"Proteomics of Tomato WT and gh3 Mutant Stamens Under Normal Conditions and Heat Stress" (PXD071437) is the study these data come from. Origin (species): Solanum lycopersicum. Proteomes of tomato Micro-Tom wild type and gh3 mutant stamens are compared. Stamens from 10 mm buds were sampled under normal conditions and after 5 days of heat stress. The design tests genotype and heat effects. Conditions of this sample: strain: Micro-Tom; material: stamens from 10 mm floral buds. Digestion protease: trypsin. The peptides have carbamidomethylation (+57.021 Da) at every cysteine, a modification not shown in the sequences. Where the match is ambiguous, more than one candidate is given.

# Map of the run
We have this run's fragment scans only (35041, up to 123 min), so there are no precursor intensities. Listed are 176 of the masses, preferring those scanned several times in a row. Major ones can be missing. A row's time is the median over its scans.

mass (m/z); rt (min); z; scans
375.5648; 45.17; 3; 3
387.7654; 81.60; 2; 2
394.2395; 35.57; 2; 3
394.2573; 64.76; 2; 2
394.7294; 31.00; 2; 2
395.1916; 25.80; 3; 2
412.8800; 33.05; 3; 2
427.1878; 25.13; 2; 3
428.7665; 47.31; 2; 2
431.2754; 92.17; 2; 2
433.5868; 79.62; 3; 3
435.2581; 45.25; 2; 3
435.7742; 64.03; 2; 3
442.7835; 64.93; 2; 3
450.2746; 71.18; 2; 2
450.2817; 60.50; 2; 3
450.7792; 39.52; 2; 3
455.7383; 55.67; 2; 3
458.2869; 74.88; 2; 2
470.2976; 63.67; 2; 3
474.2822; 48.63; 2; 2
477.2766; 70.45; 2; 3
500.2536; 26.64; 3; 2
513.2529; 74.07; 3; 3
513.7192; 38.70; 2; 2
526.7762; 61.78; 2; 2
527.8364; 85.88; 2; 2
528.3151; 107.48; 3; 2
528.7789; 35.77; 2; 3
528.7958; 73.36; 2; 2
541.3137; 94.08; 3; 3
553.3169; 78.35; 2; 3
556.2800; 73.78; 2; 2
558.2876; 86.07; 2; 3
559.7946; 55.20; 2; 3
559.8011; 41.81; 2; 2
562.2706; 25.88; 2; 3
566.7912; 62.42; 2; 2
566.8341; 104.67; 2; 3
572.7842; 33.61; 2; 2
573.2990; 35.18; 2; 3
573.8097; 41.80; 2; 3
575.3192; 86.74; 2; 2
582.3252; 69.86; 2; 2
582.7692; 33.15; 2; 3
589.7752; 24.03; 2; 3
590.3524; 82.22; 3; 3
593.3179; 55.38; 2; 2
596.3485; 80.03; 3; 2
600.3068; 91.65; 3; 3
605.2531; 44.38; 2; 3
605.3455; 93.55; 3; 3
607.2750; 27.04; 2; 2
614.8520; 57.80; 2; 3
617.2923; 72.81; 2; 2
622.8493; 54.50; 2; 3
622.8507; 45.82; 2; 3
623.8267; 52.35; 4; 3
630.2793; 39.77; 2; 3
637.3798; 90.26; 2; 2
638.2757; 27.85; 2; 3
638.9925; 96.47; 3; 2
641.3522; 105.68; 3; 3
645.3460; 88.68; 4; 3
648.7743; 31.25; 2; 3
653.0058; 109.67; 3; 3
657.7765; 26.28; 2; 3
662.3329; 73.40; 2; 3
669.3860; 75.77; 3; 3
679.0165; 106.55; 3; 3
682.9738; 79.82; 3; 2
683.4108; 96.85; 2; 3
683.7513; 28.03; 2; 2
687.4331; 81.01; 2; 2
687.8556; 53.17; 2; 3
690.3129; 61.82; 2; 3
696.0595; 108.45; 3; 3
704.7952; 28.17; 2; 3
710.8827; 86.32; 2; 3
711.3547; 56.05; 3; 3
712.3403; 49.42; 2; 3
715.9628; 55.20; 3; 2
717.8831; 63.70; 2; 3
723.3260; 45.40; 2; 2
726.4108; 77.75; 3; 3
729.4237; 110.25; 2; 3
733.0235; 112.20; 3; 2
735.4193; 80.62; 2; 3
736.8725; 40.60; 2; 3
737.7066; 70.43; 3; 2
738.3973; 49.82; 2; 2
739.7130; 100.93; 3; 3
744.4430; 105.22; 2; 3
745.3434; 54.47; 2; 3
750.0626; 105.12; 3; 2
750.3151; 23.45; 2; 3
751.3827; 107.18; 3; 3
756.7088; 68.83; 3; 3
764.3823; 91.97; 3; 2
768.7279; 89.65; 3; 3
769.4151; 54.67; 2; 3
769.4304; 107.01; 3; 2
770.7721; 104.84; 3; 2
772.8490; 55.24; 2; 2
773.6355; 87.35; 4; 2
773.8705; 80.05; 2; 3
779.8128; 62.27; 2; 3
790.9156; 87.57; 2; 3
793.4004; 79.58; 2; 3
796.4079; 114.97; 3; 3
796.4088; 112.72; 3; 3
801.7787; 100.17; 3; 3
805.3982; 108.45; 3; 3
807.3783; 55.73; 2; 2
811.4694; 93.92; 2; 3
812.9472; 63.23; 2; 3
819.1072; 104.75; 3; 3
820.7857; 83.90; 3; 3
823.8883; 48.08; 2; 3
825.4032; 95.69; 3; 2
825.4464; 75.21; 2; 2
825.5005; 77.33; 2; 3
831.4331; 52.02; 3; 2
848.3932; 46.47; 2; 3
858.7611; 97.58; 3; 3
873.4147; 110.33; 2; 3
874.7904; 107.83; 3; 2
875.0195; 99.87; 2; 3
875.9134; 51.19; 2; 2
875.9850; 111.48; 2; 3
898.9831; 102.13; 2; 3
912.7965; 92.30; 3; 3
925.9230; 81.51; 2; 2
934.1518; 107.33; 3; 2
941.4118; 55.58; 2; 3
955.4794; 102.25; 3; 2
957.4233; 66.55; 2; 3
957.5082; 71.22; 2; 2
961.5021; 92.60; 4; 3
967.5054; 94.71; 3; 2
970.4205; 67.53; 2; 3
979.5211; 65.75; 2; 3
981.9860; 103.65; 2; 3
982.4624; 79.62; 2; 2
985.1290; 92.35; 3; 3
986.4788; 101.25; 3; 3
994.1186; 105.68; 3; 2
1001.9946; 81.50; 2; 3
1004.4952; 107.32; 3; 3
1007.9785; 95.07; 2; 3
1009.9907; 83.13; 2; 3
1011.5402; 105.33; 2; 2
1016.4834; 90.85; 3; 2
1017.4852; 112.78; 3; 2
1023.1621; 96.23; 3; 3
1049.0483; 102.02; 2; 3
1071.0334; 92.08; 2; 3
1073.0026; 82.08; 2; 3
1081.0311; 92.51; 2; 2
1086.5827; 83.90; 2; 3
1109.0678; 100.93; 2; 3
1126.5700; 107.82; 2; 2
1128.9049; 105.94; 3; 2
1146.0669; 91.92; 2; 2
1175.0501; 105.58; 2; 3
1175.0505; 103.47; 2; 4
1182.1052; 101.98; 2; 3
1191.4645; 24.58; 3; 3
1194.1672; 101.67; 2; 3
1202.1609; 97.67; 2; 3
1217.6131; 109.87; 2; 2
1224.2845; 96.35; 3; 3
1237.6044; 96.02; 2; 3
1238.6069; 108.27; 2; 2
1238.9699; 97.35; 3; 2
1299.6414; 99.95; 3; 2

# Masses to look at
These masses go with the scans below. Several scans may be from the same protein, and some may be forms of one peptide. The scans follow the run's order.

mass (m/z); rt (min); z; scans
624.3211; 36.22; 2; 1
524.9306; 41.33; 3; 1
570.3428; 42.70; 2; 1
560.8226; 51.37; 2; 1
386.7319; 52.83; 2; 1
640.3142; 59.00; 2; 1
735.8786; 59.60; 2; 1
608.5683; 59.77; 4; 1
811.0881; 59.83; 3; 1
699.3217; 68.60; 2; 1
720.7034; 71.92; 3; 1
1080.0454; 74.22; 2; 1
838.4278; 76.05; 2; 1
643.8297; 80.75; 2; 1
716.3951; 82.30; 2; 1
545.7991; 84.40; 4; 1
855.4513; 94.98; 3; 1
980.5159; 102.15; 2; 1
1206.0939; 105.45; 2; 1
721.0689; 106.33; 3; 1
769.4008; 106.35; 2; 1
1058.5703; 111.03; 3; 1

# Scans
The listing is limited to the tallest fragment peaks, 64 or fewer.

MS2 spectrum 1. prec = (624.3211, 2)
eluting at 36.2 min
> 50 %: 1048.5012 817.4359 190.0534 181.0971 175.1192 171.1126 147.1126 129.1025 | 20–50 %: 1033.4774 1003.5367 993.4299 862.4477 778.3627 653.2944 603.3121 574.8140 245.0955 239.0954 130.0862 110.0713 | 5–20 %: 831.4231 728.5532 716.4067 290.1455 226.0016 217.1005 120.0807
Candidate: M[+15.9949]PSVTIEQAQK
Estimated confidence: confident
Alternative assignments: none close
Peak assignments: 129.1025 is y1-18 | 817.4359 is y7 | 181.0971 is b2-64 | 147.1126 is y1 | 245.0955 is b2 | 130.0862 is y1-17 | 1003.5367 is y9 | 603.3121 is y5 | 716.4067 is y6 | 217.1005 is a2

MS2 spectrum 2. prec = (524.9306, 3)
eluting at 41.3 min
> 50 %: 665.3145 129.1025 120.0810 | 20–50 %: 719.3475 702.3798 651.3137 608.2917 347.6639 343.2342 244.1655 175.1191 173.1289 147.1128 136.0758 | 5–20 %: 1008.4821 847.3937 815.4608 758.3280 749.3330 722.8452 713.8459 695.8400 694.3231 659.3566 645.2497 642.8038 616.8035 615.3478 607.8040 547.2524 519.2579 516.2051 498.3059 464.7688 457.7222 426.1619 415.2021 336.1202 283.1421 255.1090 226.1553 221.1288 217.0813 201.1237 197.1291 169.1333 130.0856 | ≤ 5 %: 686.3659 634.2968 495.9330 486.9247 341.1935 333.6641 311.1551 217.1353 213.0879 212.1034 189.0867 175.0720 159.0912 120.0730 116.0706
Candidate: DREDEIRPFGNPK
Estimated confidence: confident
Alternative assignments: none close
Peak assignments: 120.0810 is imm F | 129.1025 is y1-18 | 665.3145 is b11(2+) | 147.1128 is y1 | 608.2917 is b10(2+) | 244.1655 is y2 | 815.4608 is y7 | 645.2497 is b5 | 130.0856 is y1-17 | 226.1553 is y2-18 | 516.2051 is b4 | 642.8038 is y11-17(2+) | 464.7688 is y8(2+) | 457.7222 is b7(2+) | 758.3280 is b6 | 519.2579 is prec-17(3+) | 255.1090 is b2-17 | 659.3566 is y6 | 713.8459 is b12(2+)

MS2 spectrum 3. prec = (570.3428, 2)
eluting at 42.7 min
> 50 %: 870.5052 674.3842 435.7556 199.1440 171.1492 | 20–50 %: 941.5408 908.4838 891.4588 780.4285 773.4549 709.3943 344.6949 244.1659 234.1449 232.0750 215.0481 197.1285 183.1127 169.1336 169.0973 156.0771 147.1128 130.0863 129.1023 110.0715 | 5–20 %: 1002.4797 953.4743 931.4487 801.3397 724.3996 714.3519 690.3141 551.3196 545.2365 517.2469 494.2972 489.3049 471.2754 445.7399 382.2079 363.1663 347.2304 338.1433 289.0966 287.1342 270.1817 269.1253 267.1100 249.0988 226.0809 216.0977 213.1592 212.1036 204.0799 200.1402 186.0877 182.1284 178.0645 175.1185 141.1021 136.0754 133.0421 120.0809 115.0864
Candidate: VVAPVGQTQLK
Estimated confidence: confident
Alternative assignments: none close
Peak assignments: 199.1440 is b2 | 171.1492 is a2 | 674.3842 is y6 | 870.5052 is y8 | 435.7556 is y8(2+) | 941.5408 is y9 | 773.4549 is y7 | 169.1336 is PV-28 internal | 129.1023 is y1-18 | 147.1128 is y1 | 130.0863 is y1-17 | 197.1285 is PV internal | 169.0973 is AP internal | 141.1021 is AP-28 internal | 270.1817 is b3 | 489.3049 is y4 | 471.2754 is y9(2+) | 269.1253 is GQT-18 internal | 382.2079 is PVGQ internal | 287.1342 is GQT internal | 186.0877 is GQ internal
Further peaks fit a co-eluting peptide: ACQASQFLSK [z=2] - 232.0750 is b2 | 234.1449 is y2 | 347.2304 is y3 | 494.2972 is y4 | 780.4285 is y7 | 908.4838 is y8

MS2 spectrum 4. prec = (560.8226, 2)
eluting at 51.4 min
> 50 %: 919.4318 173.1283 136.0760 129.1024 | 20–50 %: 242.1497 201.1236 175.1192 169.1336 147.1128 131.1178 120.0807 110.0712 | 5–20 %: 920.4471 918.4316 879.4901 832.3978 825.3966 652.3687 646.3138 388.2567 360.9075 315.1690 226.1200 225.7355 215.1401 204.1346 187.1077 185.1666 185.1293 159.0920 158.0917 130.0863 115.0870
Candidate: IQNLYTLQK
Estimated confidence: possible
Alternative assignments: none close
Peak assignments: 136.0760 is imm Y | 129.1024 is y1-18 | 147.1128 is y1 | 242.1497 is b2 | 130.0863 is y1-17 | 879.4901 is y7 | 652.3687 is y5 | 388.2567 is y3

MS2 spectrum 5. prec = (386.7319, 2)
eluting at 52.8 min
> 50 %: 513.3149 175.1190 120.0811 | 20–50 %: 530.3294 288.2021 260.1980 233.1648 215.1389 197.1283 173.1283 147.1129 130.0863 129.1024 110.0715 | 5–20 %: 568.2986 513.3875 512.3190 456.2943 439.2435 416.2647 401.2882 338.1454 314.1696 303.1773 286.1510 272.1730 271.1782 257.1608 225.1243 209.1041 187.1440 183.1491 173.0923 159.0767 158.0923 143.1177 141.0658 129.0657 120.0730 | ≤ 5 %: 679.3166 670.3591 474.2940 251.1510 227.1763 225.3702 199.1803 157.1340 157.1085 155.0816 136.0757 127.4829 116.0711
Candidate: no reliable match

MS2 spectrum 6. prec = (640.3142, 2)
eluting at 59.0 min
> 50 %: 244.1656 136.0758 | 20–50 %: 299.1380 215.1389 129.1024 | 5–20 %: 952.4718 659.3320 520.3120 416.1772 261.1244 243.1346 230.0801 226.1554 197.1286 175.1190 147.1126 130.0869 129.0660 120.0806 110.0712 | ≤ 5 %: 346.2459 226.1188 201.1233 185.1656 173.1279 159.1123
Candidate: unassigned

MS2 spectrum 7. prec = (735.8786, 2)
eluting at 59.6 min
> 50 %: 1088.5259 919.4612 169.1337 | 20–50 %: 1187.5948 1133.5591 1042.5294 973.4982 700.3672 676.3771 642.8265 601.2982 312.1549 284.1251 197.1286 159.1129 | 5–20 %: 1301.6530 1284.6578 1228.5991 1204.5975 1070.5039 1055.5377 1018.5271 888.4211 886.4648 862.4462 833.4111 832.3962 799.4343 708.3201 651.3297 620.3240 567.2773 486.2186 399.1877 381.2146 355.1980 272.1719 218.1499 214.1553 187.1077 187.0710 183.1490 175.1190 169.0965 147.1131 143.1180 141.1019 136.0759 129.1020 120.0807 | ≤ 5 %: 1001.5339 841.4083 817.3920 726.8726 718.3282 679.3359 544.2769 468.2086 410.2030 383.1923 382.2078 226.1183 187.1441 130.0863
Candidate: SVPVDSSVVGYYAK
Estimated confidence: confident
Alternative assignments: none close
Peak assignments: 169.1337 is VP-28 internal | 1088.5259 is y10 | 159.1129 is a2 | 197.1286 is VP internal | 1187.5948 is y11 | 601.2982 is y5 | 973.4982 is y9 | 312.1549 is PVD internal | 700.3672 is y6 | 642.8265 is y12(2+) | 886.4648 is y8 | 1284.6578 is y12 | 381.2146 is y3 | 129.1020 is y1-18 | 147.1131 is y1 | 136.0759 is imm Y | 799.4343 is y7 | 218.1499 is y2 | 187.1077 is b2 | 567.2773 is b6-18 | 399.1877 is PVDS internal | 169.0965 is b2-18 | 486.2186 is PVDSS internal | 726.8726 is prec-18(2+) | 544.2769 is y4 | 130.0863 is y1-17

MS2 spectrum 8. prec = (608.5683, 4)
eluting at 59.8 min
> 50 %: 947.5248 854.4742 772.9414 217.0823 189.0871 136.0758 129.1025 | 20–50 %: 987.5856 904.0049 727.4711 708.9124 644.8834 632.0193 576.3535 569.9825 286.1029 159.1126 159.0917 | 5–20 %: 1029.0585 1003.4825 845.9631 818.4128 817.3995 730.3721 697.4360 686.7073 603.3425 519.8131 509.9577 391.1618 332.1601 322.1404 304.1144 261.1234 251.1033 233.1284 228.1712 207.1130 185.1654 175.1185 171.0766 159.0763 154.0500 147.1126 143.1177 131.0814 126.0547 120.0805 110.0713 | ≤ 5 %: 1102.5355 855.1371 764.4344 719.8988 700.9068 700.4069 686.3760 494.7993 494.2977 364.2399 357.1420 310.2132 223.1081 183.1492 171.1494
Candidate: SESAYSVYQQHLANRPVNVLR
Estimated confidence: confident
Alternative assignments: none close
Peak assignments: 854.4742 is y14(2+) | 136.0758 is imm Y | 189.0871 is a2 | 947.5248 is y16(2+) | 772.9414 is y13(2+) | 217.0823 is b2 | 708.9124 is y12(2+) | 644.8834 is y11(2+) | 904.0049 is y15(2+) | 632.0193 is y16(3+) | 569.9825 is y14(3+) | 576.3535 is y10(2+) | 286.1029 is b3-18 | 175.1185 is y1 | 131.0814 is SA-28 internal | 1029.0585 is y17(2+) | 519.8131 is y9(2+) | 159.0763 is SA internal | 304.1144 is b3 | 110.0713 is imm H | 697.4360 is y6 | 251.1033 is YS internal | 322.1404 is SAY internal | 845.9631 is y14-17(2+) | 700.9068 is y12-17(2+) M+1 | 223.1081 is YS-28 internal | 764.4344 is y13-17(2+) | 357.1420 is b4-18 | 686.3760 is y17(3+) | 700.4069 is y12-17(2+)

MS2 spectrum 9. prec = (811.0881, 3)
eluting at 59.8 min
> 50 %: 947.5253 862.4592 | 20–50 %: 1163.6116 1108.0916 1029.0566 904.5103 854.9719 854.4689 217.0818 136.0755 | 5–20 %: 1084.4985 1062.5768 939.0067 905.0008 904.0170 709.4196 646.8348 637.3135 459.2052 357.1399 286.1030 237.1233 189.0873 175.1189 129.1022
The same neutral mass as scan 8, in a different charge state and at about the same time. The peaks in common include scan 8's b2, y1, y14(2+), y15(2+), y16(2+) and y17(2+).
Candidate: SESAYSVYQQHLANRPVNVLR
Estimated confidence: probable
Alternative assignments: none close
Peak assignments: 947.5253 is y16(2+) | 854.9719 is y14(2+) M+1 | 217.0818 is b2 | 854.4689 is y14(2+) | 136.0755 is imm Y | 1108.0916 is y19(2+) | 1163.6116 is y20-18(2+) | 1029.0566 is y17(2+) | 175.1189 is y1 | 357.1399 is b4-18 | 939.0067 is y16-17(2+) | 904.0170 is y15(2+) | 286.1030 is b3-18 | 189.0873 is a2

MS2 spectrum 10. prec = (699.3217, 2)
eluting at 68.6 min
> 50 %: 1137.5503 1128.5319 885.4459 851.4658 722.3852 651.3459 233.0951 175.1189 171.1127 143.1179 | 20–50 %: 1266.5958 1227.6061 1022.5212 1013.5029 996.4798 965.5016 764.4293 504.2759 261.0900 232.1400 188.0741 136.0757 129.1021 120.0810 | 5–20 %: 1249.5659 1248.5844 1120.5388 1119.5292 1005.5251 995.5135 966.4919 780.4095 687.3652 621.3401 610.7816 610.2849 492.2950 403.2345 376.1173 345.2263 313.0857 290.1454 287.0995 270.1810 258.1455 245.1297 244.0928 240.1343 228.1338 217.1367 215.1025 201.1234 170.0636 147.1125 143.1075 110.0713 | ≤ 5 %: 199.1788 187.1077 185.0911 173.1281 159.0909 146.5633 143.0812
Candidate: MEDGNSIFTLDR
Estimated confidence: confident
Alternative assignments: none close
Peak assignments: 651.3459 is y5 | 1137.5503 is y10 | 233.0951 is a2 | 175.1189 is y1 | 851.4658 is y7 | 1022.5212 is y9 | 764.4293 is y6 | 261.0900 is b2 | 504.2759 is y4 | 1266.5958 is y11 | 120.0810 is imm F | 965.5016 is y8 | 1248.5844 is y11-18 | 376.1173 is b3 | 290.1454 is y2 | 201.1234 is SI internal | 1249.5659 is y11-17 | 287.0995 is DGN internal | 173.1281 is SI-28 internal

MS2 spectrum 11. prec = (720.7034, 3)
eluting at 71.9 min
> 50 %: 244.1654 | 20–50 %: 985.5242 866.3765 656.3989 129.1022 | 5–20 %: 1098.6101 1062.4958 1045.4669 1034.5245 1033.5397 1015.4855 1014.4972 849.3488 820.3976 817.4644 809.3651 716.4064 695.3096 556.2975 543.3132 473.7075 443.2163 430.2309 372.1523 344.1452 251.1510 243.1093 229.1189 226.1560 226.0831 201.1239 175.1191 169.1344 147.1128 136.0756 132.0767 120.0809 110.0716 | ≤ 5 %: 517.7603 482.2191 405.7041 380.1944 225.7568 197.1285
Candidate: NQEVHSNGPVLDDVLLADPK
Estimated confidence: confident
Alternative assignments: none close
Peak assignments: 244.1654 is y2 | 866.3765 is b8 | 985.5242 is y9 | 656.3989 is y6 | 129.1022 is y1-18 | 543.3132 is y5 | 110.0716 is imm H | 1098.6101 is y10 | 1062.4958 is b10 | 226.1560 is y2-18 | 344.1452 is LDD internal | 430.2309 is y4 | 849.3488 is b8-17 | 443.2163 is VLDD internal | 201.1239 is EV-28 internal | 243.1093 is b2 | 229.1189 is EV internal | 147.1128 is y1 | 695.3096 is b6 | 372.1523 is b3 | 169.1344 is PV-28 internal | 809.3651 is b7 | 1045.4669 is b10-17 | 226.0831 is b2-17 | 473.7075 is b9-17(2+) | 482.2191 is b9(2+) | 197.1285 is PV internal

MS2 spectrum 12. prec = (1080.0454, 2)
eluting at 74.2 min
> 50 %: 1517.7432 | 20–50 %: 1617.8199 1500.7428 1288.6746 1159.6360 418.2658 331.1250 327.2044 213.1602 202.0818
Candidate: VLNSEVNDENGTDQLLSLAK
Estimated confidence: probable
Alternative assignments: none close
Peak assignments: 1517.7432 is y14 | 202.0818 is NS internal | 327.2044 is b3 | 418.2658 is y4 | 1159.6360 is y11 | 1288.6746 is y12 | 213.1602 is b2 | 331.1250 is NSE internal

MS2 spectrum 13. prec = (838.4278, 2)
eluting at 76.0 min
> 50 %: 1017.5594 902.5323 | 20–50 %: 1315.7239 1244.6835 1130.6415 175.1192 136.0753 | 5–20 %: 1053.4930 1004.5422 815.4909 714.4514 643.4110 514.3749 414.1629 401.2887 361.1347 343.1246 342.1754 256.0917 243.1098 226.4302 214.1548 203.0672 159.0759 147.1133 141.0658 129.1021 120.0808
Candidate: ASDSANLDSTAELLIR
Estimated confidence: confident
Alternative assignments: none close
Peak assignments: 1017.5594 is y9 | 902.5323 is y8 | 1130.6415 is y10 | 1244.6835 is y11 | 175.1192 is y1 | 1315.7239 is y12 | 256.0917 is b3-18 | 159.0759 is b2 | 815.4909 is y7 | 714.4514 is y6 | 514.3749 is y4 | 141.0658 is b2-18 | 343.1246 is b4-18 | 643.4110 is y5 | 203.0672 is SD internal | 361.1347 is b4 | 401.2887 is y3 | 414.1629 is b5-18

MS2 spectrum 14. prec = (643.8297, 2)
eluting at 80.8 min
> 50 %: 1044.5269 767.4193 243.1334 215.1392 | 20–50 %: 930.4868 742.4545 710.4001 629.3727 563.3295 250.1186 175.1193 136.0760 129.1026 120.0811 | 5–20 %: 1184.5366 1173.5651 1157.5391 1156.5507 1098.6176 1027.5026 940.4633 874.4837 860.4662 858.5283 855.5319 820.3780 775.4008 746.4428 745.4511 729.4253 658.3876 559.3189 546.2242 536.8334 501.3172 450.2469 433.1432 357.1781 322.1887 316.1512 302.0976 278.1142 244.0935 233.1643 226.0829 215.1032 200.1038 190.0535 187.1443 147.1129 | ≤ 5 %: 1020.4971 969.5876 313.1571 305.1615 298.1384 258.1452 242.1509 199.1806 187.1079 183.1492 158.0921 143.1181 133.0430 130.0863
Candidate: LENYGFLQFR
Estimated confidence: confident
Alternative assignments: none close
Peak assignments: 767.4193 is y6 | 1044.5269 is y8 | 215.1392 is a2 | 243.1334 is b2 | 120.0811 is imm F | 930.4868 is y7 | 250.1186 is NY-28 internal | 175.1193 is y1 | 136.0760 is imm Y | 710.4001 is y5 | 563.3295 is y4 | 357.1781 is b3 | 450.2469 is y3 | 1173.5651 is y9 | 322.1887 is y2 | 244.0935 is EN internal | 1156.5507 is y9-17 | 1027.5026 is y8-17 | 278.1142 is NY internal | 226.0829 is EN-18 internal | 158.0921 is y1-17 | 305.1615 is y2-17 | 242.1509 is LQ internal

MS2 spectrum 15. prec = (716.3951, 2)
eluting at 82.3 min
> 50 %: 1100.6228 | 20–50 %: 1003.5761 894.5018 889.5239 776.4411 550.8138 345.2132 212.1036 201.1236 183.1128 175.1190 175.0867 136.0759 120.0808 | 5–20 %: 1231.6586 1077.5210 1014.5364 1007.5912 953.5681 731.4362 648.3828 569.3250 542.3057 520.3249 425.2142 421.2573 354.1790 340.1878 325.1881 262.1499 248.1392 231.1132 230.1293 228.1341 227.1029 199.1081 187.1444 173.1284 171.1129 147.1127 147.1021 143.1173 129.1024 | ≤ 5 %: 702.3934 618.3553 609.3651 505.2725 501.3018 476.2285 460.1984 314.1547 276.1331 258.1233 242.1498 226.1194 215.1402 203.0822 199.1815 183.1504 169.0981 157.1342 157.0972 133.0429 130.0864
Candidate: VTMPNIQQVFVR
Estimated confidence: confident
Alternative assignments: none close
Peak assignments: 1100.6228 is y9 | 120.0808 is imm F | 776.4411 is y6 | 550.8138 is y9(2+) | 212.1036 is PN internal | 1003.5761 is y8 | 175.1190 is y1 | 201.1236 is b2 | 183.1128 is b2-18 | 889.5239 is y7 | 173.1284 is a2 | 648.3828 is y5 | 542.3057 is y9-17(2+) | 1231.6586 is y10 | 325.1881 is PNI internal | 421.2573 is y3 | 520.3249 is y4 | 228.1341 is NI internal | 314.1547 is b3-18 | 242.1498 is IQ internal

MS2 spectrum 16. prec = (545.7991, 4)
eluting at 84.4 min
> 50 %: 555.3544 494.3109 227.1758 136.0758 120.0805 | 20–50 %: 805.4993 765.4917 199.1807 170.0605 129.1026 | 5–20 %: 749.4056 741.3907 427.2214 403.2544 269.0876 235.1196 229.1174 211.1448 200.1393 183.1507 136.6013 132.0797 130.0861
Candidate: WKPLTDVIDGYSPTLPHLK
Estimated confidence: possible
Alternative assignments: none close
Peak assignments: 136.0758 is imm Y | 494.3109 is y4 | 805.4993 is y7 | 129.1026 is y1-18 | 741.3907 is b6 | 427.2214 is PLTD internal | 403.2544 is y7(2+) | 130.0861 is y1-17

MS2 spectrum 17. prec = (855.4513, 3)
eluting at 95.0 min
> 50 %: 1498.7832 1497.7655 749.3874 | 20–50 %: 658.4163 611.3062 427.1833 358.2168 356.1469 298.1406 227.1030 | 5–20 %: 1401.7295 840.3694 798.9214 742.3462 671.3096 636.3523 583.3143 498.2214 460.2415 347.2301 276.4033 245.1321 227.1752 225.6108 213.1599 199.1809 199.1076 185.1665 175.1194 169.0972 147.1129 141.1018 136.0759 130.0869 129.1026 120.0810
Candidate: APEEALMILVPEAYQNHPTLSIK
Estimated confidence: confident
Alternative assignments: none close
Peak assignments: 749.3874 is y13(2+) | 1497.7655 is y13 | 427.1833 is b4 | 358.2168 is LMI internal | 658.4163 is y6 | 227.1030 is PE internal | 611.3062 is b6 | 298.1406 is b3 | 356.1469 is PEE internal | 245.1321 is LM internal | 129.1026 is y1-18 | 169.0972 is b2 | 199.1809 is IL-28 internal | 671.3096 is PEEALM internal | 498.2214 is b5 | 742.3462 is b7 | 136.0759 is imm Y | 199.1076 is PT internal | 583.3143 is a6 | 130.0869 is y1-17 | 147.1129 is y1 | 798.9214 is y14(2+) | 213.1599 is LV internal | 347.2301 is y3 | 141.1018 is a2 | 227.1752 is IL internal | 185.1665 is LV-28 internal

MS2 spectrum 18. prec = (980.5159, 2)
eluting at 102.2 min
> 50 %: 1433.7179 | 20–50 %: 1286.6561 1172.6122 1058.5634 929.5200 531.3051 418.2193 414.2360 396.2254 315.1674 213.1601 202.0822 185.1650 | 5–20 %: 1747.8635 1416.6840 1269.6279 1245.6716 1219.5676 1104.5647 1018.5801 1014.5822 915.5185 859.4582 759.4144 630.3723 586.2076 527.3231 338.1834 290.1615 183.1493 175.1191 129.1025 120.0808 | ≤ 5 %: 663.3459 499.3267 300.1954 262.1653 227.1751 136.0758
Candidate: VISNIFNNEGLEVLGWR
Estimated confidence: confident
Alternative assignments: none close
Peak assignments: 1433.7179 is y12 | 1286.6561 is y11 | 929.5200 is y8 | 418.2193 is y3 | 1172.6122 is y10 | 185.1650 is a2 | 213.1601 is b2 | 531.3051 is y4 | 414.2360 is b4 | 315.1674 is ISN internal | 202.0822 is SN internal | 1058.5634 is y9 | 396.2254 is b4-18 | 630.3723 is y5 | 1747.8635 is y15 | 120.0808 is imm F | 1416.6840 is y12-17 | 175.1191 is y1 | 759.4144 is y6 | 1269.6279 is y11-17 | 527.3231 is b5 | 499.3267 is a5 | 300.1954 is b3

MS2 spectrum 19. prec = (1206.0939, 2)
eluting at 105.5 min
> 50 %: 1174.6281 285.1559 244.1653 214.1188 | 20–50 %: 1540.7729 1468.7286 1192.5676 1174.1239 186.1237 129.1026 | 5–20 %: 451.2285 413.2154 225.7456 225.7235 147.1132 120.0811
Candidate: NVAAGMTGGLAYILDEDETFVPK
Estimated confidence: probable
Alternative assignments: none close
Peak assignments: 244.1653 is y2 | 214.1188 is b2 | 285.1559 is b3 | 186.1237 is a2 | 1192.5676 is y10 | 129.1026 is y1-18 | 1468.7286 is y12 | 120.0811 is imm F | 413.2154 is b5 | 147.1132 is y1

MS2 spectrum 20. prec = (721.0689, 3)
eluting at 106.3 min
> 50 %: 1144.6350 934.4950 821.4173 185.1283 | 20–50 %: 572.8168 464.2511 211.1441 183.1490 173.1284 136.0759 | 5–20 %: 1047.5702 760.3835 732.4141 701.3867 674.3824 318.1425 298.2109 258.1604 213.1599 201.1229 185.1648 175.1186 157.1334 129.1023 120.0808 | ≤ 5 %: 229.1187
Candidate: not identified

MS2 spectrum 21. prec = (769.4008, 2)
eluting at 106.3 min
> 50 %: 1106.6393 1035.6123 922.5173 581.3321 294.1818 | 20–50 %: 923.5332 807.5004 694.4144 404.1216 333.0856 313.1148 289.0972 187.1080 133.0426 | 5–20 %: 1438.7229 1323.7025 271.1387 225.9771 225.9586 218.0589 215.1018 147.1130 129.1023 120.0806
Candidate: VDGCALDLITSVFK
Estimated confidence: confident
Alternative assignments: none close
Peak assignments: 922.5173 is y8 | 1106.6393 is y10 | 581.3321 is y5 | 1035.6123 is y9 | 294.1818 is y2 | 807.5004 is y7 | 289.0972 is GCA internal | 133.0426 is imm C(cam) | 187.1080 is a2 | 694.4144 is y6 | 404.1216 is DGCA internal | 333.0856 is DGC internal | 215.1018 is b2 | 1323.7025 is y12 | 1438.7229 is y13 | 147.1130 is y1 | 120.0806 is imm F | 129.1023 is y1-18 | 218.0589 is GC internal

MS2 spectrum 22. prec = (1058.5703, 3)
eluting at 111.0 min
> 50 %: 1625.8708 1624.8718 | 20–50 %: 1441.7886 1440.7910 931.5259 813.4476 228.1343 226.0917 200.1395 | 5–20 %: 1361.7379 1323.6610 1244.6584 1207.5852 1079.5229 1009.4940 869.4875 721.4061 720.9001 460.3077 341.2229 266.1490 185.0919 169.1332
Candidate: NILEAGPENASQVILPSPVLNEGELESLLK
Estimated confidence: probable
Alternative assignments: none close
Peak assignments: 1625.8708 is y15 M+1 | 1624.8718 is y15 | 200.1395 is a2 | 228.1343 is b2 | 1441.7886 is y13 M+1 | 1440.7910 is y13 | 1323.6610 is b13 | 1244.6584 is y11 | 721.4061 is y13(2+) M+1 | 1009.4940 is b10 | 720.9001 is y13(2+) | 869.4875 is y16(2+) | 460.3077 is y4 | 185.0919 is PS internal | 341.2229 is b3

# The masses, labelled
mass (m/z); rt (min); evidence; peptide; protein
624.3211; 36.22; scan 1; M[+15.9949]PSVTIEQAQK; glutamate synthase (ferredoxin) (A0A3Q7FLA3)
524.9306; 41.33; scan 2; DREDEIRPFGNPK; glutamate synthase (ferredoxin) (A0A3Q7FLA3)
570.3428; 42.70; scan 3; VVAPVGQTQLK; glutamate synthase (ferredoxin) (A0A3Q7FLA3)
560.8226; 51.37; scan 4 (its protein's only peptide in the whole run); IQNLYTLQK (uncertain); SUS3, if the peptide is right (rests on one peptide)
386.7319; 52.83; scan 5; unlabelled; -
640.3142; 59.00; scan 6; unlabelled; -
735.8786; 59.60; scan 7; SVPVDSSVVGYYAK; glutamate synthase (ferredoxin) (A0A3Q7FLA3)
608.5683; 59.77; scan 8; SESAYSVYQQHLANRPVNVLR; glutamate synthase (ferredoxin) (A0A3Q7FLA3)
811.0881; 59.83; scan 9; SESAYSVYQQHLANRPVNVLR; glutamate synthase (ferredoxin) (A0A3Q7FLA3)
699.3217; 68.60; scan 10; MEDGNSIFTLDR; Phytocyanin domain-containing protein (A0A3Q7J5A2)
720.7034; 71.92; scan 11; NQEVHSNGPVLDDVLLADPK; glutamate synthase (ferredoxin) (A0A3Q7FLA3)
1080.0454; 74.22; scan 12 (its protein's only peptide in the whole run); VLNSEVNDENGTDQLLSLAK; ATP-dependent (S)-NAD(P)H-hydrate dehydratase (A0A3Q7EHY1) (rests on one peptide)
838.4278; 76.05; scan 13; ASDSANLDSTAELLIR; glutamate synthase (ferredoxin) (A0A3Q7FLA3)
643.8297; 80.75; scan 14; LENYGFLQFR; glutamate synthase (ferredoxin) (A0A3Q7FLA3)
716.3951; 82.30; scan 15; VTMPNIQQVFVR; glutamate synthase (ferredoxin) (A0A3Q7FLA3)
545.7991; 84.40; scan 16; WKPLTDVIDGYSPTLPHLK (uncertain); glutamate synthase (ferredoxin) (A0A3Q7FLA3), if the peptide is right
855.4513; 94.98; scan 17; APEEALMILVPEAYQNHPTLSIK; glutamate synthase (ferredoxin) (A0A3Q7FLA3)
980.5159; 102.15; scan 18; VISNIFNNEGLEVLGWR; glutamate synthase (ferredoxin) (A0A3Q7FLA3)
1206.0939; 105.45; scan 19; NVAAGMTGGLAYILDEDETFVPK; glutamate synthase (ferredoxin) (A0A3Q7FLA3)
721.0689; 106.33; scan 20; unlabelled; -
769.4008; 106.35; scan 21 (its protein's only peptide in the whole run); VDGCALDLITSVFK; Prolamin-like domain-containing protein (A0A3Q7GED4) (rests on one peptide)
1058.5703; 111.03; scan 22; NILEAGPENASQVILPSPVLNEGELESLLK; glutamate synthase (ferredoxin) (A0A3Q7FLA3)

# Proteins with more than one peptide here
- Scans 1, 2, 3, 7, 8, 9, 11, 13, 14, 15, 17, 18, 19 and 22: 13 peptides of glutamate synthase (ferredoxin) (LOC101246028, A0A3Q7FLA3). These scans cover residues 190-232, 357-385, 389-411, 629-658, 794-804, 884-893, 917-937, 1330-1349, 1512-1534 and 1545-1555 of its 1621 residues. Scan 16 may belong here too.